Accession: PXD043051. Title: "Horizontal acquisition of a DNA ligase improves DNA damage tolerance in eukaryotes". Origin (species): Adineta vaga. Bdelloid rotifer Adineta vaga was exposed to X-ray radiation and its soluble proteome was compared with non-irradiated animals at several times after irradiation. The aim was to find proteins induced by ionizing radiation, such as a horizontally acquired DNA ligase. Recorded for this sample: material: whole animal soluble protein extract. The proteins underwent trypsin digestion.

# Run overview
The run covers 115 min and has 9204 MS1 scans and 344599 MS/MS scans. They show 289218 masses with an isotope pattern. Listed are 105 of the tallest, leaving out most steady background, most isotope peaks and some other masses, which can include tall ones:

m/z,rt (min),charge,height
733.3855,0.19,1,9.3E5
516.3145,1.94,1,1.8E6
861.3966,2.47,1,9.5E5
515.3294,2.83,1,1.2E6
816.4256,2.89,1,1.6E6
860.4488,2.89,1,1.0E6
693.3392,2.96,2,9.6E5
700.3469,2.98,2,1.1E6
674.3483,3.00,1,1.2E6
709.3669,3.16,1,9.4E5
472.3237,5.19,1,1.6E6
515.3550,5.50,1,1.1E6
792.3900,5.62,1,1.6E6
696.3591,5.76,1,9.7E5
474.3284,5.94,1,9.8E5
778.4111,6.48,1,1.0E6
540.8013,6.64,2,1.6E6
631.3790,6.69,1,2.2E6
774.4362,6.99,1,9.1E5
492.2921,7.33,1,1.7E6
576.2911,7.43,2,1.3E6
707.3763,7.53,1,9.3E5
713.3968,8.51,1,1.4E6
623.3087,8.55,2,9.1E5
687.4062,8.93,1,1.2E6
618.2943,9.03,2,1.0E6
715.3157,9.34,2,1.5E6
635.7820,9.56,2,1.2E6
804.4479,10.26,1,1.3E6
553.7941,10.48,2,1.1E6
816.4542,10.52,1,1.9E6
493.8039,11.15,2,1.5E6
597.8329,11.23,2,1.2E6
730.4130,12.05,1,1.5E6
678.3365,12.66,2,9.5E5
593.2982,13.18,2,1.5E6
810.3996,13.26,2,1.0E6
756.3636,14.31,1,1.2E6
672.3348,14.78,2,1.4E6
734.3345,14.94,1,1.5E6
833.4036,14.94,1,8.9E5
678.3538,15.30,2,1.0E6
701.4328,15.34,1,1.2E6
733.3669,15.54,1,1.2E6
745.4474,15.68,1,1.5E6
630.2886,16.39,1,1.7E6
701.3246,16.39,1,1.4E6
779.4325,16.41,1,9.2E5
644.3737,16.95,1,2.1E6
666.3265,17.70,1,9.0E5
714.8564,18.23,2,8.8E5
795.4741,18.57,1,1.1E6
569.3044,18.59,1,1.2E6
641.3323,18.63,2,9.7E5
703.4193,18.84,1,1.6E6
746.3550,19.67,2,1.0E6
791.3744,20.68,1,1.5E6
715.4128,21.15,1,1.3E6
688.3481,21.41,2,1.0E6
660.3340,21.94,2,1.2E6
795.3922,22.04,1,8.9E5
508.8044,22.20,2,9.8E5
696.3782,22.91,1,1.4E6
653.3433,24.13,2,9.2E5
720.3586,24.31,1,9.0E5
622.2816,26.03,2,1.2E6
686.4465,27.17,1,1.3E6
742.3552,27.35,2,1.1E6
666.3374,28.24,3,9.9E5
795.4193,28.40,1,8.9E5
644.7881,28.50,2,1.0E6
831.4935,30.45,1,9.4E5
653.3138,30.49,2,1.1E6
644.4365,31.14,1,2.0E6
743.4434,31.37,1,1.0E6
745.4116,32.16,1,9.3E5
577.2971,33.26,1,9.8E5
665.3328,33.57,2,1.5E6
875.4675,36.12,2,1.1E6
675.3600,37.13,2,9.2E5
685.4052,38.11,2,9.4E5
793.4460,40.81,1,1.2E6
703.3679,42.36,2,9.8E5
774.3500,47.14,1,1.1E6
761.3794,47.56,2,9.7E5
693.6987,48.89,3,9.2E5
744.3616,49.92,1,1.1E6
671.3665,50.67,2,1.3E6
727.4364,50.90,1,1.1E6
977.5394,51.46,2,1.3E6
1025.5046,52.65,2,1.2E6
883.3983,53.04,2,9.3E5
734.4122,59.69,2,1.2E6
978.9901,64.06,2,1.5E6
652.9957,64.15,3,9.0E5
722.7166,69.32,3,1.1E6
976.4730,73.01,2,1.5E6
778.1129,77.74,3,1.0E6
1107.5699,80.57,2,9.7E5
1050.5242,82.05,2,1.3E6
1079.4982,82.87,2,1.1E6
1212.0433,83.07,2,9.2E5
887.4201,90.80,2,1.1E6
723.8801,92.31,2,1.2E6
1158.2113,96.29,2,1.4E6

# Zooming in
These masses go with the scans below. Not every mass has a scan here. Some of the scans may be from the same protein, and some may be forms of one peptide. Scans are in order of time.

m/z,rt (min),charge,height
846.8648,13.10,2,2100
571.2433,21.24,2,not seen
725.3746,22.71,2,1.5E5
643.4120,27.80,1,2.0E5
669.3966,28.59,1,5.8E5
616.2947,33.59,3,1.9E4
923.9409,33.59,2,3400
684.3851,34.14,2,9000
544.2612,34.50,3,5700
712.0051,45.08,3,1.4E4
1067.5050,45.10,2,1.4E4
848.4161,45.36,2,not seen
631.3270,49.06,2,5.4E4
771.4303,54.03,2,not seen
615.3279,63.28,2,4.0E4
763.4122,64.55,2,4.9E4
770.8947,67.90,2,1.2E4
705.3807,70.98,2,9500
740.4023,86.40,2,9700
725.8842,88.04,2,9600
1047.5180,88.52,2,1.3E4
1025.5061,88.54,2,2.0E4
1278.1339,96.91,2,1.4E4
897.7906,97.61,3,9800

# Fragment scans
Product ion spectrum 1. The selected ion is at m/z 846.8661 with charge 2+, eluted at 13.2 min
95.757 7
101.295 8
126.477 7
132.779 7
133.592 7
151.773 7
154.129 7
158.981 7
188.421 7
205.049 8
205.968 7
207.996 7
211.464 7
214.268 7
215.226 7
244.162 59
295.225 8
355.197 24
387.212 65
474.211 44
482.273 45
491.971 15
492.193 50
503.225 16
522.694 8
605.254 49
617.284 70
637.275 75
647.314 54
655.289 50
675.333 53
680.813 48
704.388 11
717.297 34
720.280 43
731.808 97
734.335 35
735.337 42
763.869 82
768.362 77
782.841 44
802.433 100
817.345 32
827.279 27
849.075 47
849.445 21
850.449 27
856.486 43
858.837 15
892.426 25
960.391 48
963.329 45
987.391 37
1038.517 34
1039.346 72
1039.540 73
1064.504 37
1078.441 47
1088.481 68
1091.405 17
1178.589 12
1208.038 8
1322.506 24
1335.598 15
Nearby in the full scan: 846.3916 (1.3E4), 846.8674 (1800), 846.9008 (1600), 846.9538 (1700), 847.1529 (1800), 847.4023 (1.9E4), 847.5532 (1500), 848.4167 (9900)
Rank 1: MVENMKDNDENEPK
Est. probability: 0.45
Next best: other [0.55]
Assigned peaks: 244.162: y2; 355.197: y3-H2O; 474.211: b4; 605.254: b5; 731.808: y12^2; 960.391: y8; 1088.481: y9

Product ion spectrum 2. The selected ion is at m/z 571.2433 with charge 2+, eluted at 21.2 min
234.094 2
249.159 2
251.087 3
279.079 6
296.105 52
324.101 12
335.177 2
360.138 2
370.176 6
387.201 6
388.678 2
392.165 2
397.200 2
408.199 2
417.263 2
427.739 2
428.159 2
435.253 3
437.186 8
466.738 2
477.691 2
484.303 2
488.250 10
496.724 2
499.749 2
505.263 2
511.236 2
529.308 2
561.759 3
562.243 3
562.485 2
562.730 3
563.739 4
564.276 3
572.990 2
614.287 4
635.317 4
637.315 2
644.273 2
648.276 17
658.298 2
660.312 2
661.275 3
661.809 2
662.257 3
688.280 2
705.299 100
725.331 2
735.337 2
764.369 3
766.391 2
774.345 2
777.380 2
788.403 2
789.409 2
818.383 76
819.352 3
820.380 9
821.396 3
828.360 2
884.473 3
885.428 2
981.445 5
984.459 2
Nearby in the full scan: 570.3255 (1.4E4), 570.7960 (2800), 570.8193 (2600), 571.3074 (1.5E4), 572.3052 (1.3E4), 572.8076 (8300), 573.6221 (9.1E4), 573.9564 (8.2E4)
Rank 1: C[Carbamidomethyl]YIGC[Carbamidomethyl]TPDR
Est. probability: 0.99
Next best: none
Assigned peaks: 296.105: a2; 324.101: b2; 370.176: y3-NH3; 387.201: y3; 437.186: b3; 488.250: y4; 562.243: prec-H2O^2; 562.730: prec-NH3^2; 648.276: y5; 705.299: y6; 818.383: y7; 981.445: y8

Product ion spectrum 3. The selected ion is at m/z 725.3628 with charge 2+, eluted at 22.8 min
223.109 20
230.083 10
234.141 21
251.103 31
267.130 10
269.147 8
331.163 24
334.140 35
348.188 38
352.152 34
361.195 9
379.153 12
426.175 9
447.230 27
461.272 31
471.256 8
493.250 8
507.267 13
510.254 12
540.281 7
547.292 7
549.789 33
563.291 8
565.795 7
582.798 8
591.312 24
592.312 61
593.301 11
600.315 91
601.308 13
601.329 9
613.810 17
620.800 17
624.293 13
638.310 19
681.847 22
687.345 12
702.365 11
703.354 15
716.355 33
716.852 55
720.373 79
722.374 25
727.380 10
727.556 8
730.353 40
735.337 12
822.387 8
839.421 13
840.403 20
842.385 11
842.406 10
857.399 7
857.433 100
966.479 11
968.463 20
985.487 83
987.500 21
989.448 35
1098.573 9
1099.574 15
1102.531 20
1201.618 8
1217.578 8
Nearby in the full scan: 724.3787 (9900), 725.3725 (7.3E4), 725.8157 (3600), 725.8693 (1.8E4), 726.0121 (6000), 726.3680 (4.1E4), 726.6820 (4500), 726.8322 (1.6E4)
Rank 1: SYTIQHQMLNSK
Est. probability: 0.99
Next best: none
Assigned peaks: 223.109: a2; 234.141: y2; 251.103: b2; 331.163: y3-NH3; 334.140: b3-H2O; 348.188: y3; 352.152: b3; 447.230: b4-H2O; 461.272: y4; 493.250: y8^2; 507.267: int IQHQ; 510.254: int HQML; 549.789: y9^2; 591.312: y10-H2O^2; 592.312: y5; 593.301: b5; 600.315: y10^2; 681.847: y11^2; 702.365: y6-H2O; 703.354: y6-NH3; 716.355: prec-H2O^2; 716.852: prec-NH3^2; 720.373: y6; 730.353: b6; 839.421: y7-H2O; 840.403: b7-H2O; 857.433: y7; 968.463: y8-NH3; 985.487: y8; 989.448: b8; 1098.573: y9; 1102.531: b9

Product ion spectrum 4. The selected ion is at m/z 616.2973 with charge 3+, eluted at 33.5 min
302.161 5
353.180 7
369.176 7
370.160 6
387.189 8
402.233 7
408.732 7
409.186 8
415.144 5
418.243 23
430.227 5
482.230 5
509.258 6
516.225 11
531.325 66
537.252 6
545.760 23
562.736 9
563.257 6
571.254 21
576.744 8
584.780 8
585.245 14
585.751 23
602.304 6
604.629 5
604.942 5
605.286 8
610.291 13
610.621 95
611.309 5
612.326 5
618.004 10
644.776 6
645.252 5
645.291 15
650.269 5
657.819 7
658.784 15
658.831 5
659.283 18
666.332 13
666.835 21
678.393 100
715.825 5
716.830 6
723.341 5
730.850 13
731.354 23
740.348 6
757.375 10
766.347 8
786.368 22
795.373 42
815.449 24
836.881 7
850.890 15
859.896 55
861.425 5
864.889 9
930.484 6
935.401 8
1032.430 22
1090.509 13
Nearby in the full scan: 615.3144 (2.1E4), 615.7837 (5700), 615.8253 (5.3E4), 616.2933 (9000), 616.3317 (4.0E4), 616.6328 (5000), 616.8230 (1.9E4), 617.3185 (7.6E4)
Rank 1: KEEEQLC[Carbamidomethyl]DHFITAAR
Est. probability: 0.99
Next best: none
Assigned peaks: 369.176: b3-H2O; 370.160: b3-NH3; 387.189: b3; 418.243: y4; 516.225: b4; 531.325: y5; 537.252: y9-NH3^2; 545.760: y9^2; 576.744: b9-NH3^2; 585.245: b9^2; 602.304: y10^2; 610.291: prec-H2O^3; 610.621: prec-NH3^3; 650.269: b10-NH3^2; 657.819: y11-NH3^2; 658.784: b10^2; 659.283: b10^2 13C; 666.332: y11^2; 666.835: y11^2 13C; 678.393: y6; 730.850: y12^2; 740.348: b6-NH3; 757.375: b6; 786.368: y13-H2O^2; 795.373: y13^2; 815.449: y7; 836.881: b14^2; 850.890: y14-H2O^2; 859.896: y14^2; 930.484: y8; 1032.430: b8; 1090.509: y9

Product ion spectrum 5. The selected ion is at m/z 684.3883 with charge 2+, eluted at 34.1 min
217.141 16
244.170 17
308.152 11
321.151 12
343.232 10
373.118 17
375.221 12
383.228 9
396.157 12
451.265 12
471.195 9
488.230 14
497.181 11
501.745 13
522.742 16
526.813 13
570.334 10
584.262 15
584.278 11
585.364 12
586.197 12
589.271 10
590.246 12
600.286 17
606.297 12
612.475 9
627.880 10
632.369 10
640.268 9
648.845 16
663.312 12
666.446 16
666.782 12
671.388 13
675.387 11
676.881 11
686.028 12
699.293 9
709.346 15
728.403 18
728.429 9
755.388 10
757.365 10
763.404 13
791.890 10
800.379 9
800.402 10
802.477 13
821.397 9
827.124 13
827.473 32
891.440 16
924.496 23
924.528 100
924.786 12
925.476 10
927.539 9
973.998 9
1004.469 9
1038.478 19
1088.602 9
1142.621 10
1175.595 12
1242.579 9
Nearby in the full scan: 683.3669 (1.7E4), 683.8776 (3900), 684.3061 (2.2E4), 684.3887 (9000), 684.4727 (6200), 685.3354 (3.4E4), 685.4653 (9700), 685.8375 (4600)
Rank 1: DLSKPVGALNPTR
Est. probability: 0.95
Next best: none
Assigned peaks: 526.813: y10^2; 570.334: y11^2; 671.388: y6; 675.387: prec-H2O^2; 728.403: y7; 827.473: y8; 924.528: y9

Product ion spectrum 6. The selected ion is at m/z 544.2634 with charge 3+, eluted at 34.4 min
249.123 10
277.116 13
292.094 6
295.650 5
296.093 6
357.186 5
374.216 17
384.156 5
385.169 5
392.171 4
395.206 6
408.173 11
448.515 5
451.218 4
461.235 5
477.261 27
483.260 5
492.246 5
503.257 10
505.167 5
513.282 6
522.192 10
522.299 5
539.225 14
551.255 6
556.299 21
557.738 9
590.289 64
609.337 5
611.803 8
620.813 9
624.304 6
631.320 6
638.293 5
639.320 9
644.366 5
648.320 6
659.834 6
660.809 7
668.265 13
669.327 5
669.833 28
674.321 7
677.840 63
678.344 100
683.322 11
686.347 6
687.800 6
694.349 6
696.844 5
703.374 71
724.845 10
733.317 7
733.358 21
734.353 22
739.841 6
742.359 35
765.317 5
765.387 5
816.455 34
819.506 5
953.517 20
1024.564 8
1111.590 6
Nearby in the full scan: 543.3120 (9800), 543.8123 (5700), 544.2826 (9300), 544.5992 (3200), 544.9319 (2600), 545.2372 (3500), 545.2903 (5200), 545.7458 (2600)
Rank 1: FENESAHVISDVQR
Est. probability: 0.85
Next best: FENESAHIVSDVQR [0.10]
Assigned peaks (first sequence): 249.123: a2; 277.116: b2; 395.206: int SAHV; 408.173: b7^2; 477.261: y8^2; 556.299: y10^2; 611.803: y11-H2O^2; 620.813: y11^2; 669.327: y12-NH3^2; 677.840: y12^2; 678.344: y12^2 13C; 733.358: y13-H2O^2; 742.359: y13^2; 816.455: y7; 953.517: y8; 1024.564: y9; 1111.590: y10

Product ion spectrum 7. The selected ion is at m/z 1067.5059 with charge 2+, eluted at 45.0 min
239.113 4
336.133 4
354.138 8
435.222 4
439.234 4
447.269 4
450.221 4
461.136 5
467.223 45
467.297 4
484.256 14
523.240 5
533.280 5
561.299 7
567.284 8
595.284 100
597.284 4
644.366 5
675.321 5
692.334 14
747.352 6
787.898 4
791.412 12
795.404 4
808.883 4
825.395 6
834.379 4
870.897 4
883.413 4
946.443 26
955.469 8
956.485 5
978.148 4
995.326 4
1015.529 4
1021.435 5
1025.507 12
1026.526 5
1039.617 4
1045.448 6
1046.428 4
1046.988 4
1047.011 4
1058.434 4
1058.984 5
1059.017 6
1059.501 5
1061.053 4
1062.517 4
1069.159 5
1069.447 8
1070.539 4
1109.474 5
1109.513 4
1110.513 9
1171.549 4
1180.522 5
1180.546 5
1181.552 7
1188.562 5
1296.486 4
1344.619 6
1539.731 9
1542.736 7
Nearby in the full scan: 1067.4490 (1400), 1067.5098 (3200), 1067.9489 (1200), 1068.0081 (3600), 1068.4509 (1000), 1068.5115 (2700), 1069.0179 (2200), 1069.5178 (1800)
Rank 1: THDLQPVYAYPQC[Carbamidomethyl]DASIR
Est. probability: 0.99
Next best: none
Assigned peaks: 239.113: b2; 336.133: b3-H2O; 354.138: b3; 439.234: a4; 467.223: b4; 561.299: y5; 595.284: b5; 675.321: b6-NH3; 692.334: b6; 791.412: b7; 825.395: y14-H2O^2; 946.443: y8; 1025.507: b9; 1058.984: prec-NH3^2; 1109.513: y9; 1171.549: b10-NH3; 1180.546: y10; 1181.552: y10 13C; 1188.562: b10; 1539.731: y13

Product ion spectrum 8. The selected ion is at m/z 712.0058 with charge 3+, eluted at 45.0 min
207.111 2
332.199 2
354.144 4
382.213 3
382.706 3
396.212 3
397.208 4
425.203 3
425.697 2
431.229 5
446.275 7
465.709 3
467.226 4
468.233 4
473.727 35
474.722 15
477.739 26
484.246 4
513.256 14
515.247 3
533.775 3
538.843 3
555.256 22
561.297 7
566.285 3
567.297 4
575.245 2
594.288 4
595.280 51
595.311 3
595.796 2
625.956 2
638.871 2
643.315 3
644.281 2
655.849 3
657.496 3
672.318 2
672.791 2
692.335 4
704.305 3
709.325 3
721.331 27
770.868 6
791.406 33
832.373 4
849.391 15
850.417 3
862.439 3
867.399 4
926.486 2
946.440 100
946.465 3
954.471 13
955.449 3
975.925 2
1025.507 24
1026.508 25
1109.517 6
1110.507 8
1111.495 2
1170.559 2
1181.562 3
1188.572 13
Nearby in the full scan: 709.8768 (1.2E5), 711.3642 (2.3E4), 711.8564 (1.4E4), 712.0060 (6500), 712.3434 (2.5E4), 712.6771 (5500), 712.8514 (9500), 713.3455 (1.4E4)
The same neutral mass as scan 7, in a different charge state and at about the same time. Shared peaks include scan 7's b5, b6, b7, b9, b10, y5, y8 and y9.
Rank 1: THDLQPVYAYPQC[Carbamidomethyl]DASIR
Est. probability: 0.99
Next best: none
Assigned peaks: 354.144: b3; 396.212: b7^2; 425.203: y7^2; 431.229: int PVYA; 446.275: y4; 467.226: b4; 473.727: y8^2; 477.739: b8^2; 513.256: b9^2; 555.256: y9^2; 561.297: y5; 595.280: b5; 643.315: b11^2; 672.318: y11^2; 692.335: b6; 704.305: y6-NH3; 721.331: y6; 791.406: b7; 832.373: y7-NH3; 849.391: y7; 946.440: y8; 954.471: b8; 1025.507: b9; 1026.508: b9 13C; 1109.517: y9; 1170.559: b10-H2O; 1188.572: b10

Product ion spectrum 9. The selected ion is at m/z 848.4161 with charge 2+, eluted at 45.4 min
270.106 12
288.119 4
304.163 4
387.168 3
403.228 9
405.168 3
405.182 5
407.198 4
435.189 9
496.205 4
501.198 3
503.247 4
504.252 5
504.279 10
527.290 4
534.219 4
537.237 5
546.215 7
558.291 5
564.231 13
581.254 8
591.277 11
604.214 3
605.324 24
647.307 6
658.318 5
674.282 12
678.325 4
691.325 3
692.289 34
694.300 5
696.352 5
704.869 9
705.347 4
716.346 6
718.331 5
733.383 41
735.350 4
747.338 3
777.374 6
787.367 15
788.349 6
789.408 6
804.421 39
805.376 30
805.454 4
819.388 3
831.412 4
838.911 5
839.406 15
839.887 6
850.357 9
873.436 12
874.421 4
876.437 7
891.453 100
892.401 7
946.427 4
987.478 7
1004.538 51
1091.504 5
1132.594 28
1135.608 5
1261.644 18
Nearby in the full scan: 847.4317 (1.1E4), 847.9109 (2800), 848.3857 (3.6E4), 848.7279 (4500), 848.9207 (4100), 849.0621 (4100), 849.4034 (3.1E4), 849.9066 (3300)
Rank 1: ASEFEQISAQTTVER
Est. probability: 0.99
Next best: none
Assigned peaks: 270.106: b3-H2O; 288.119: b3; 304.163: y2; 403.228: y3; 435.189: b4; 504.279: y4; 534.219: int EFEQ; 546.215: b5-H2O; 558.291: y10-NH3^2; 564.231: b5; 605.324: y5; 674.282: b6-H2O; 692.289: b6; 696.352: y12-NH3^2; 704.869: y12^2; 733.383: y6; 777.374: a7; 787.367: b7-H2O; 788.349: b7-NH3; 804.421: y7; 805.376: b7; 839.406: prec-H2O^2; 839.887: prec-NH3^2; 873.436: y8-H2O; 874.421: y8-NH3; 891.453: y8; 892.401: b8; 946.427: b9-NH3; 1004.538: y9; 1091.504: b10; 1132.594: y10; 1261.644: y11

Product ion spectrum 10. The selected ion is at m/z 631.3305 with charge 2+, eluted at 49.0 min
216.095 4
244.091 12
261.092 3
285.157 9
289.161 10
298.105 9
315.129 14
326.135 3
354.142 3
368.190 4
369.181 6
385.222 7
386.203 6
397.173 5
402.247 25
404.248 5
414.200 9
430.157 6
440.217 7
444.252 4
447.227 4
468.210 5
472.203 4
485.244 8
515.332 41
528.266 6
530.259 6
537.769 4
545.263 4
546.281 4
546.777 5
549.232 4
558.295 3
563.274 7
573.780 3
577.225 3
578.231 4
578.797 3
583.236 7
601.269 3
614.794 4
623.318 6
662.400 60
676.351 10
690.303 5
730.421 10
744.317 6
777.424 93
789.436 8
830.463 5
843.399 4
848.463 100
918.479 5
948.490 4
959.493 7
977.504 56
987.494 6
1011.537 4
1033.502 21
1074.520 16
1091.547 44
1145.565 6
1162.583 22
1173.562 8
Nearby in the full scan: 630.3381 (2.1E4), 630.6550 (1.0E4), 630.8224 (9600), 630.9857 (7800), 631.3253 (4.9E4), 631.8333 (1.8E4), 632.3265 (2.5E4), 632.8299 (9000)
Rank 1: VANEADFILNR
Est. probability: 0.99
Next best: none
Assigned peaks: 244.091: int NE; 285.157: b3; 289.161: y2; 315.129: int ANE; 385.222: y3-NH3; 386.203: a4; 397.173: b4-NH3; 402.247: y3; 414.200: b4; 430.157: int NEAD; 447.227: int ADFI; 468.210: b5-NH3; 485.244: b5; 515.332: y4; 537.769: y9-NH3^2; 546.281: y9^2; 583.236: b6-NH3; 662.400: y5; 777.424: y6; 830.463: y7-H2O; 843.399: b8-NH3; 848.463: y7; 959.493: y8-H2O; 977.504: y8; 1074.520: y9-NH3; 1091.547: y9; 1145.565: y10-NH3; 1162.583: y10

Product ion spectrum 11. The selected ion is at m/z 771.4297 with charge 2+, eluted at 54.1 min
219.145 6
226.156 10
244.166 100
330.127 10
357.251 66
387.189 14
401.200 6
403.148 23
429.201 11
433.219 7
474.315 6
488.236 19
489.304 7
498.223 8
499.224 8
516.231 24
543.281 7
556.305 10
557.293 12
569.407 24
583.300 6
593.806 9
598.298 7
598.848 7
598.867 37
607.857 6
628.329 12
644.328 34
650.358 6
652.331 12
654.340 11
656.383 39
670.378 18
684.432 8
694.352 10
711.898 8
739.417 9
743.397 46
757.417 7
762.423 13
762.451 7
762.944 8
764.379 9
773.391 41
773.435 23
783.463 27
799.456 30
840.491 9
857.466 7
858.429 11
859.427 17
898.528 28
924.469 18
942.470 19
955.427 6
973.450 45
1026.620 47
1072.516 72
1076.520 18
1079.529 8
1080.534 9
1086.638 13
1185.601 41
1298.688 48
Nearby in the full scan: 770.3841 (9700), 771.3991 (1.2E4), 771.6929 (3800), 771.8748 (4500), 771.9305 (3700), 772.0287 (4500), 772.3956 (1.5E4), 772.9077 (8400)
Rank 1: TEDGLKVDDVILPK
Est. probability: 0.99
Next best: none
Assigned peaks: 226.156: y2-H2O; 244.166: y2; 357.251: y3; 403.148: b4; 429.201: int VDDV; 488.236: a5; 498.223: b5-H2O; 516.231: b5; 569.407: y5; 598.867: y11^2; 644.328: b6; 656.383: y12^2; 684.432: y6; 711.898: y13-H2O^2; 743.397: b7; 762.423: prec-H2O^2; 799.456: y7; 858.429: b8; 898.528: y8; 973.450: b9; 1026.620: y9; 1072.516: b10; 1185.601: b11; 1298.688: b12

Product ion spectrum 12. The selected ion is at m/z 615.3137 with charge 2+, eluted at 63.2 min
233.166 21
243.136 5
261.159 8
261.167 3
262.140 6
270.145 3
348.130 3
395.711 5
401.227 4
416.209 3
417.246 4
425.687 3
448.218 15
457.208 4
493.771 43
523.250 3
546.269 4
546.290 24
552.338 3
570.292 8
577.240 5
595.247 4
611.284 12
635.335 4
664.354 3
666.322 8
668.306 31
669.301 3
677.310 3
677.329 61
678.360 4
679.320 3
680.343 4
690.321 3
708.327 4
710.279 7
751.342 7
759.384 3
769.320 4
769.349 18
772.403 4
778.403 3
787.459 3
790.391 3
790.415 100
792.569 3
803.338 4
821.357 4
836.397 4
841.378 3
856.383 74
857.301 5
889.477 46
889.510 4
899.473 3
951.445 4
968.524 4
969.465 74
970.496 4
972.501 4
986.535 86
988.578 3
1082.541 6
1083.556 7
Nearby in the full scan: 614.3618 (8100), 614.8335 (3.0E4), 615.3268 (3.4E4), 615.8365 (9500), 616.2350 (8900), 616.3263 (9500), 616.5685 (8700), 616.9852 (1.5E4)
Rank 1: FIISTGYWDK
Est. probability: 0.99
Next best: none
Assigned peaks: 233.166: a2; 261.159: b2; 262.140: y2; 448.218: y3; 611.284: y4; 668.306: y5; 751.342: y6-H2O; 769.349: y6; 856.383: y7; 951.445: y8-H2O; 969.465: y8; 1082.541: y9
Apparently also in the isolation window: LEPVIMELER/2 at m/z 614.83, with 417.246: y3; 546.290: y4; 552.338: b5; 677.329: y5; 790.415: y6; 889.477: y7; 986.535: y8

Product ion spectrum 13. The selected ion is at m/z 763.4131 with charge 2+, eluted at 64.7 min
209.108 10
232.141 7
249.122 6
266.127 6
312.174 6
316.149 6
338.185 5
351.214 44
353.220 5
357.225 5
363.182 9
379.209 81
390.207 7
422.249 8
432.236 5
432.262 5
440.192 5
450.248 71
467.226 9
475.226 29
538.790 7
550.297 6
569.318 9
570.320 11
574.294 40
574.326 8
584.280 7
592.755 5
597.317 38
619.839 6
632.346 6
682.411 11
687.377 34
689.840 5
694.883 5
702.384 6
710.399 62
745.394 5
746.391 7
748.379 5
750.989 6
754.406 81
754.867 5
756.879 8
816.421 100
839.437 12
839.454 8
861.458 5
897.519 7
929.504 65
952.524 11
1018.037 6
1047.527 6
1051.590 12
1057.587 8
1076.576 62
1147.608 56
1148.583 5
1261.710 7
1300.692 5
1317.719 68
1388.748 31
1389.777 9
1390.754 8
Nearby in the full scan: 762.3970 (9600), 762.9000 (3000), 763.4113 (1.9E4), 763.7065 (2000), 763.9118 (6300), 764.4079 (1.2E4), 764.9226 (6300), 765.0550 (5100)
Rank 1: HAGLAFIELVNEGR
Est. probability: 0.99
Next best: none
Assigned peaks: 232.141: y2; 266.127: b3; 351.214: a4; 379.209: b4; 422.249: a5; 432.236: b5-H2O; 450.248: b5; 475.226: y4; 538.790: y9^2; 569.318: a6; 574.294: y5; 597.317: b6; 687.377: y6; 694.883: y13^2; 710.399: b7; 754.406: prec-H2O^2; 816.421: y7; 839.437: b8; 929.504: y8; 952.524: b9; 1051.590: b10; 1076.576: y9; 1147.608: y10; 1300.692: y12-NH3; 1317.719: y12; 1388.748: y13

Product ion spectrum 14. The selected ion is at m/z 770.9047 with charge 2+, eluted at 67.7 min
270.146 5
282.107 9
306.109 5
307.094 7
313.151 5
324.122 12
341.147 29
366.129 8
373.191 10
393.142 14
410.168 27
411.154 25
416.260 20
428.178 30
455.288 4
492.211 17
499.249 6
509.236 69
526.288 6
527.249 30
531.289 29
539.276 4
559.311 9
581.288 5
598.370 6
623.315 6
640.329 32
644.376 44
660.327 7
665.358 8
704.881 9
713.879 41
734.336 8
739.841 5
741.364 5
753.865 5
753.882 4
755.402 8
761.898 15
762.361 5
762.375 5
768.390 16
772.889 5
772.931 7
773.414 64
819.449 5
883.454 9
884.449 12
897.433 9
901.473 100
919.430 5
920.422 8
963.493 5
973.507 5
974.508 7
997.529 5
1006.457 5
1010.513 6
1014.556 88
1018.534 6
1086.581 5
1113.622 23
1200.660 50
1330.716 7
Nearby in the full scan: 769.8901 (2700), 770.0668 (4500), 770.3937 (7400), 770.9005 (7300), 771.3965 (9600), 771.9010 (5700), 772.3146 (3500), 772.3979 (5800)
Rank 1: NPESVLQELDIQR
Est. probability: 0.99
Next best: none
Assigned peaks: 313.151: a3; 324.122: b3-NH3; 341.147: b3; 410.168: b4-H2O; 411.154: b4-NH3; 416.260: y3; 428.178: b4; 499.249: a5; 509.236: b5-H2O; 526.288: int PESVL; 527.249: b5; 531.289: y4; 623.315: b6-NH3; 640.329: b6; 644.376: y5; 665.358: y11^2; 704.881: y12-H2O^2; 713.879: y12^2; 755.402: y6-H2O; 761.898: prec-H2O^2; 762.375: prec-NH3^2; 768.390: b7; 773.414: y6; 883.454: y7-H2O; 884.449: y7-NH3; 897.433: b8; 901.473: y7; 997.529: y8-NH3; 1010.513: b9; 1014.556: y8; 1113.622: y9; 1200.660: y10

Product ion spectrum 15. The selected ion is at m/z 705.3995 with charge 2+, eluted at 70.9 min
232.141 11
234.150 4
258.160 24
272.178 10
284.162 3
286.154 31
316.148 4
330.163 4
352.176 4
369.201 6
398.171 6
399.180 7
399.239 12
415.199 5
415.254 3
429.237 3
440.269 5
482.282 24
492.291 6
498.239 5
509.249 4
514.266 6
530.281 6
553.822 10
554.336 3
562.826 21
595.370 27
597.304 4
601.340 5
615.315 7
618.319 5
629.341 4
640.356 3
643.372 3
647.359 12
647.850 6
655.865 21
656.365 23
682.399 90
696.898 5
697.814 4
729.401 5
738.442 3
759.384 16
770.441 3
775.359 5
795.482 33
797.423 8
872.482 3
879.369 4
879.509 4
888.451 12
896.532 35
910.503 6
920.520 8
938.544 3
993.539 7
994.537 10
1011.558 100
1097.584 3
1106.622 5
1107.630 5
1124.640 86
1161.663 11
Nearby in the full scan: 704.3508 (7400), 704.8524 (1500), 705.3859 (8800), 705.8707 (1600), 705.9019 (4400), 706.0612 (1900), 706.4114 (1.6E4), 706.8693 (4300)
Rank 1: VWIDTLSILHGR
Est. probability: 0.99
Next best: none
Assigned peaks: 232.141: y2; 258.160: a2; 286.154: b2; 352.176: y3-NH3; 369.201: y3; 399.239: b3; 415.199: int WID; 415.254: int TLSI; 482.282: y4; 514.266: b4; 553.822: y10-H2O^2; 562.826: y10^2; 595.370: y5; 597.304: b5-H2O; 615.315: b5; 647.359: y11-NH3^2; 655.865: y11^2; 656.365: y11^2 13C; 682.399: y6; 795.482: y7; 797.423: b7-H2O; 879.509: y8-NH3; 896.532: y8; 910.503: b8-H2O; 993.539: y9-H2O; 994.537: y9-NH3; 1011.558: y9; 1106.622: y10-H2O; 1107.630: y10-NH3; 1124.640: y10

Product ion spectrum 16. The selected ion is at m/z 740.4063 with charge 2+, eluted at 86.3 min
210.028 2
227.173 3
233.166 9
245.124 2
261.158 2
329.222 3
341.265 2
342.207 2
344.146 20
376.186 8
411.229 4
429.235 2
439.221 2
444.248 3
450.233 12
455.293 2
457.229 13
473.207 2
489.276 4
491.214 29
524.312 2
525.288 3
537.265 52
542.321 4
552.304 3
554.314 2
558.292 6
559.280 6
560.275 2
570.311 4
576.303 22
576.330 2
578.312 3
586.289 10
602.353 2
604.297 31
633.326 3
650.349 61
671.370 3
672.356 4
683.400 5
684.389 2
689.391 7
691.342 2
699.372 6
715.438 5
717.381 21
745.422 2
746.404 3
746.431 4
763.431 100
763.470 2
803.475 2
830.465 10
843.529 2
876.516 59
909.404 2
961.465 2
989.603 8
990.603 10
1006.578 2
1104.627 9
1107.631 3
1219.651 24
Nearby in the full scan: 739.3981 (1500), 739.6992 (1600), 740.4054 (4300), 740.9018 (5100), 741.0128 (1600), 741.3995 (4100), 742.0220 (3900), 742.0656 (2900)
Rank 1: FLDDLLLLSSTSR
Est. probability: 0.99
Next best: none
Assigned peaks: 227.173: int LL; 233.166: a2; 245.124: y2-NH3; 261.158: b2; 344.146: int LDD; 376.186: b3; 450.233: y4; 457.229: int LDDL; 473.207: b4-H2O; 491.214: b4; 537.265: y5; 576.303: a5; 586.289: b5-H2O; 604.297: b5; 633.326: y6-NH3; 650.349: y6; 689.391: a6; 699.372: b6-H2O; 717.381: b6; 745.422: y7-H2O; 746.404: y7-NH3; 763.431: y7; 830.465: b7; 876.516: y8; 989.603: y9; 1104.627: y10; 1219.651: y11

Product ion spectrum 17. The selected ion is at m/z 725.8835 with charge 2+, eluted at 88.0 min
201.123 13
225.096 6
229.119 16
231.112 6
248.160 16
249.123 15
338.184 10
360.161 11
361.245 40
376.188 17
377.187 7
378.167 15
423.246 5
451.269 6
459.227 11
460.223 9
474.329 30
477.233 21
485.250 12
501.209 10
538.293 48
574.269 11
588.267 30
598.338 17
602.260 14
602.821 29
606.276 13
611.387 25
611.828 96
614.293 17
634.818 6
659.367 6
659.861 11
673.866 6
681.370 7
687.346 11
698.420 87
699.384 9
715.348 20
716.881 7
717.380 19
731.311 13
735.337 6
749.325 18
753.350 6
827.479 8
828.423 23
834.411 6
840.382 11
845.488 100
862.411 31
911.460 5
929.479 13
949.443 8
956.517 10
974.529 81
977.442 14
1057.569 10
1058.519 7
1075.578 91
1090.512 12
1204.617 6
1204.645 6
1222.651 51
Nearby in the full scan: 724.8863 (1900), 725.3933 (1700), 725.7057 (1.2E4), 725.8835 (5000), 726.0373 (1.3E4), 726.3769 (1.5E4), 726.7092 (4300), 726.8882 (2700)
Rank 1: DIFTEFSHILTK
Est. probability: 0.99
Next best: none
Assigned peaks: 201.123: a2; 225.096: int SH; 229.119: b2; 231.112: int FT-H2O; 248.160: y2; 249.123: int FT; 338.184: int SHI; 361.245: y3; 376.188: b3; 378.167: int FTE; 423.246: y7^2; 451.269: int SHIL; 459.227: b4-H2O; 474.329: y4; 477.233: b4; 485.250: int FSHI; 501.209: int EFSH; 538.293: y9^2; 588.267: b5-H2O; 602.821: y10-H2O^2; 606.276: b5; 611.387: y5; 611.828: y10^2; 659.367: y11-H2O^2; 659.861: y11-NH3^2; 698.420: y6; 716.881: prec-H2O^2; 735.337: b6-H2O; 753.350: b6; 827.479: y7-H2O; 840.382: b7; 845.488: y7; 949.443: a8; 956.517: y8-H2O; 974.529: y8; 977.442: b8; 1057.569: y9-H2O; 1075.578: y9; 1090.512: b9; 1204.645: y10-H2O; 1222.651: y10

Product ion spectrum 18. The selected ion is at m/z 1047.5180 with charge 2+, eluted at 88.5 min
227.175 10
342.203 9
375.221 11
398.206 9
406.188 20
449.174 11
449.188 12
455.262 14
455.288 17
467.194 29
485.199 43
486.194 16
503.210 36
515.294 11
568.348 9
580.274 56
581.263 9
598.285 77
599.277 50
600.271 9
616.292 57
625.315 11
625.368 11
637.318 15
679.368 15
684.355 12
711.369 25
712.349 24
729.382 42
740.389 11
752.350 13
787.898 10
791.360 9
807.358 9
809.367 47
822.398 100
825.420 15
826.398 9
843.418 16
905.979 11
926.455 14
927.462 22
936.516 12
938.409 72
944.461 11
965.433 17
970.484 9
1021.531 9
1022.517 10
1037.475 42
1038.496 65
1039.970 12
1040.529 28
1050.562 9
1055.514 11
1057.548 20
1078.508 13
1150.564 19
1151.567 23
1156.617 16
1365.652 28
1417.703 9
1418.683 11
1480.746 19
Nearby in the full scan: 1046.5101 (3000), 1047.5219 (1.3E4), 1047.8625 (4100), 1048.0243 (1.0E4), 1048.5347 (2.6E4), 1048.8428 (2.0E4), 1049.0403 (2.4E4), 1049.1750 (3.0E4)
Rank 1: [Carbamidomethyl]-EASSAILNTLVEGDFDLDK
Est. probability: 0.50
Next best: E[Carbamidomethyl]ASSAILNTLVEGDFDLDK [0.15]; other [0.35]
Assigned peaks (first sequence): 227.175: int IL; 342.203: int LVE; 375.221: y3; 485.199: b5-H2O; 503.210: b5; 598.285: b6-H2O; 616.292: b6; 637.318: y5; 711.369: b7-H2O; 729.382: b7; 752.350: y6; 787.898: y14-NH3^2; 791.360: y7-H2O; 809.367: y7; 826.398: b8-NH3; 843.418: b8; 926.455: b9-H2O; 938.409: y8; 944.461: b9; 1037.475: y9; 1038.496: prec-H2O^2; 1040.529: b10-NH3; 1057.548: b10; 1150.564: y10; 1151.567: y10 13C; 1156.617: b11; 1365.652: y12

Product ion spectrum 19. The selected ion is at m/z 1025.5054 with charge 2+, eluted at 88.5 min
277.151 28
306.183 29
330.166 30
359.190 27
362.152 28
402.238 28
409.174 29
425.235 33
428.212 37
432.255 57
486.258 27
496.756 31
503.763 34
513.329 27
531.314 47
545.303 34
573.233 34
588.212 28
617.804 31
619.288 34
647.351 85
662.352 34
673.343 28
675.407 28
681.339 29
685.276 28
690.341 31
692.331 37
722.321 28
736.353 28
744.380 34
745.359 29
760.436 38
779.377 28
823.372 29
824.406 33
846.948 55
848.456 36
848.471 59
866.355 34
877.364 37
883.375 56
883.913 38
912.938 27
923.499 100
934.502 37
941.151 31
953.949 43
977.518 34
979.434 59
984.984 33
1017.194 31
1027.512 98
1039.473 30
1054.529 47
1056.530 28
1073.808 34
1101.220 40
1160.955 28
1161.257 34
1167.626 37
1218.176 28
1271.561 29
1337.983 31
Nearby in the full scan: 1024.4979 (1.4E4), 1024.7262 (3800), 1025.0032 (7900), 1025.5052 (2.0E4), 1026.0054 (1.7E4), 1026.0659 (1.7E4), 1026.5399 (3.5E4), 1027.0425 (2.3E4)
Rank 1: EISNFEYLMYLNTISGR
Est. probability: 0.90
Next best: none
Assigned peaks: 330.166: b3; 432.255: y4; 647.351: y6; 760.436: y7; 866.355: b7-NH3; 883.375: b7; 923.499: y8; 979.434: b8-NH3; 1054.529: y9; 1167.626: y10

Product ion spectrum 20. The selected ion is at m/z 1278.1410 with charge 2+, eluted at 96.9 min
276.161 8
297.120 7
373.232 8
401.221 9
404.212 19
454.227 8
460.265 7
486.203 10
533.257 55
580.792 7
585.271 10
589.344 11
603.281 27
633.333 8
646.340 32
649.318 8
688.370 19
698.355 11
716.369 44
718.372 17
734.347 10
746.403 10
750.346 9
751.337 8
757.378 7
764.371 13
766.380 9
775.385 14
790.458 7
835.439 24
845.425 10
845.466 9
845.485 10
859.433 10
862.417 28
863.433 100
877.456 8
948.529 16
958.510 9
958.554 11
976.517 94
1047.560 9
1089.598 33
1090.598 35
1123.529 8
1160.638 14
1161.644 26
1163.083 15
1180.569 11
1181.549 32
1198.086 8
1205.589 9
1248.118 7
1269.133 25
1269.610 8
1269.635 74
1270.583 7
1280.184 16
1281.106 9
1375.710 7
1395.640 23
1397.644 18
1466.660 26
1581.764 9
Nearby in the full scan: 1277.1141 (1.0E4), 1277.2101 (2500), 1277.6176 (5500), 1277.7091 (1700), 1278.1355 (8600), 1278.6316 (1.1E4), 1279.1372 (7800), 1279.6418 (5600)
Rank 1: unassigned

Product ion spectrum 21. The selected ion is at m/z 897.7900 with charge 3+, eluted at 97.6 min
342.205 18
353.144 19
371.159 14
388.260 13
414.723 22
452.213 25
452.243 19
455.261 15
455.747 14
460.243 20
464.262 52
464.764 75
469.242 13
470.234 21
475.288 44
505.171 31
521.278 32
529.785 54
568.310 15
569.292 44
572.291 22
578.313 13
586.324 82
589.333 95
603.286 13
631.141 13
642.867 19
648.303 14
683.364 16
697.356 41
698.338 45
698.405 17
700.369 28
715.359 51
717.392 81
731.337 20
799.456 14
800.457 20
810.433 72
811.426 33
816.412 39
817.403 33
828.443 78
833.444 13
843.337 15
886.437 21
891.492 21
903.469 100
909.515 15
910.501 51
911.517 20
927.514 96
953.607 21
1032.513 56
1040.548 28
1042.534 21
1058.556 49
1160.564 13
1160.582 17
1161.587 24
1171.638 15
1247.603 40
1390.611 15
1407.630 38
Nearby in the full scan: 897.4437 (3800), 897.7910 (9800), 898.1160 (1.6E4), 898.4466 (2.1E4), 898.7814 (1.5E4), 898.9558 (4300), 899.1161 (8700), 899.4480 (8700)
Rank 1: QTASVVELVMLLC[Carbamidomethyl]SQEWQNSLQK
Est. probability: 0.99
Next best: none
Assigned peaks: 342.205: int VEL; 371.159: b4-NH3; 388.260: y3; 452.243: y7^2; 469.242: b5-H2O; 470.234: b5-NH3; 475.288: y4; 505.171: int C[Carbamidomethyl]SQE; 568.310: b6-H2O; 569.292: b6-NH3; 586.324: b6; 589.333: y5; 697.356: b7-H2O; 698.338: b7-NH3; 700.369: y6-NH3; 715.359: b7; 717.392: y6; 800.457: a8; 810.433: b8-H2O; 811.426: b8-NH3; 817.403: y13^2; 828.443: b8; 886.437: y7-NH3; 903.469: y7; 909.515: b9-H2O; 910.501: b9-NH3; 927.514: b9; 1032.513: y8; 1040.548: b10-H2O; 1058.556: b10; 1160.564: y9; 1171.638: b11; 1247.603: y10; 1390.611: y11-NH3; 1407.630: y11

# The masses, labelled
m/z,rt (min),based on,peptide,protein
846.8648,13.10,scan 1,MVENMKDNDENEPK (only a guess),"Neurobeachin-like protein (A0A814A699), if the peptide is right"
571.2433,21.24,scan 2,C[Carbamidomethyl]YIGC[Carbamidomethyl]TPDR,Neurobeachin-like protein (A0A814A699)
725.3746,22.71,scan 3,SYTIQHQMLNSK,Neurobeachin-like protein (A0A814A699)
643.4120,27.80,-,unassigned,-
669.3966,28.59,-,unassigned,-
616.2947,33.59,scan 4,KEEEQLC[Carbamidomethyl]DHFITAAR,Neurobeachin-like protein (A0A814A699)
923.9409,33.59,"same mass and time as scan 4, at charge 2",KEEEQLC[Carbamidomethyl]DHFITAAR,Neurobeachin-like protein (A0A814A699)
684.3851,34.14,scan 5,DLSKPVGALNPTR,Neurobeachin-like protein (A0A814A699)
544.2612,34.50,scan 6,FENESAHVISDVQR,Neurobeachin-like protein (A0A814A699)
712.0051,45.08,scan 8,THDLQPVYAYPQC[Carbamidomethyl]DASIR,Neurobeachin-like protein (A0A814A699)
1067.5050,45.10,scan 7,THDLQPVYAYPQC[Carbamidomethyl]DASIR,Neurobeachin-like protein (A0A814A699)
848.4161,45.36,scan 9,ASEFEQISAQTTVER,Neurobeachin-like protein (A0A814A699)
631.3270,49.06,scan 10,VANEADFILNR,Neurobeachin-like protein (A0A814A699)
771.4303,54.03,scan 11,TEDGLKVDDVILPK,Neurobeachin-like protein (A0A814A699)
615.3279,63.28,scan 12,FIISTGYWDK,Neurobeachin-like protein (A0A814A699)
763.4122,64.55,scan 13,HAGLAFIELVNEGR,Neurobeachin-like protein (A0A814A699)
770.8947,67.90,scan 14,NPESVLQELDIQR,Neurobeachin-like protein (A0A814A699)
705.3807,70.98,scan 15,VWIDTLSILHGR,Neurobeachin-like protein (A0A814A699)
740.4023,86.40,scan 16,FLDDLLLLSSTSR,a variant or close relative of Neurobeachin-like protein (A0A814A699)
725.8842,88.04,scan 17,DIFTEFSHILTK,Neurobeachin-like protein (A0A814A699)
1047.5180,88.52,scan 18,[Carbamidomethyl]-EASSAILNTLVEGDFDLDK (uncertain),"a variant or close relative of Neurobeachin-like protein (A0A814A699), if the peptide is right"
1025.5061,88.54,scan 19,EISNFEYLMYLNTISGR,Neurobeachin-like protein (A0A814A699)
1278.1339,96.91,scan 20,unassigned,-
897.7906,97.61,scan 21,QTASVVELVMLLC[Carbamidomethyl]SQEWQNSLQK,Neurobeachin-like protein (A0A814A699)

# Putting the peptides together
- Scans 2, 3, 4, 5, 6, 7, 8, 9, 10, 11, 12, 13, 14, 15, 16, 17, 19 and 21: 17 peptides of Neurobeachin-like protein (IZO911_LOCUS12631, A0A814A699, Adineta steineri) or of its close relatives. Scans 1 and 18 may belong here too.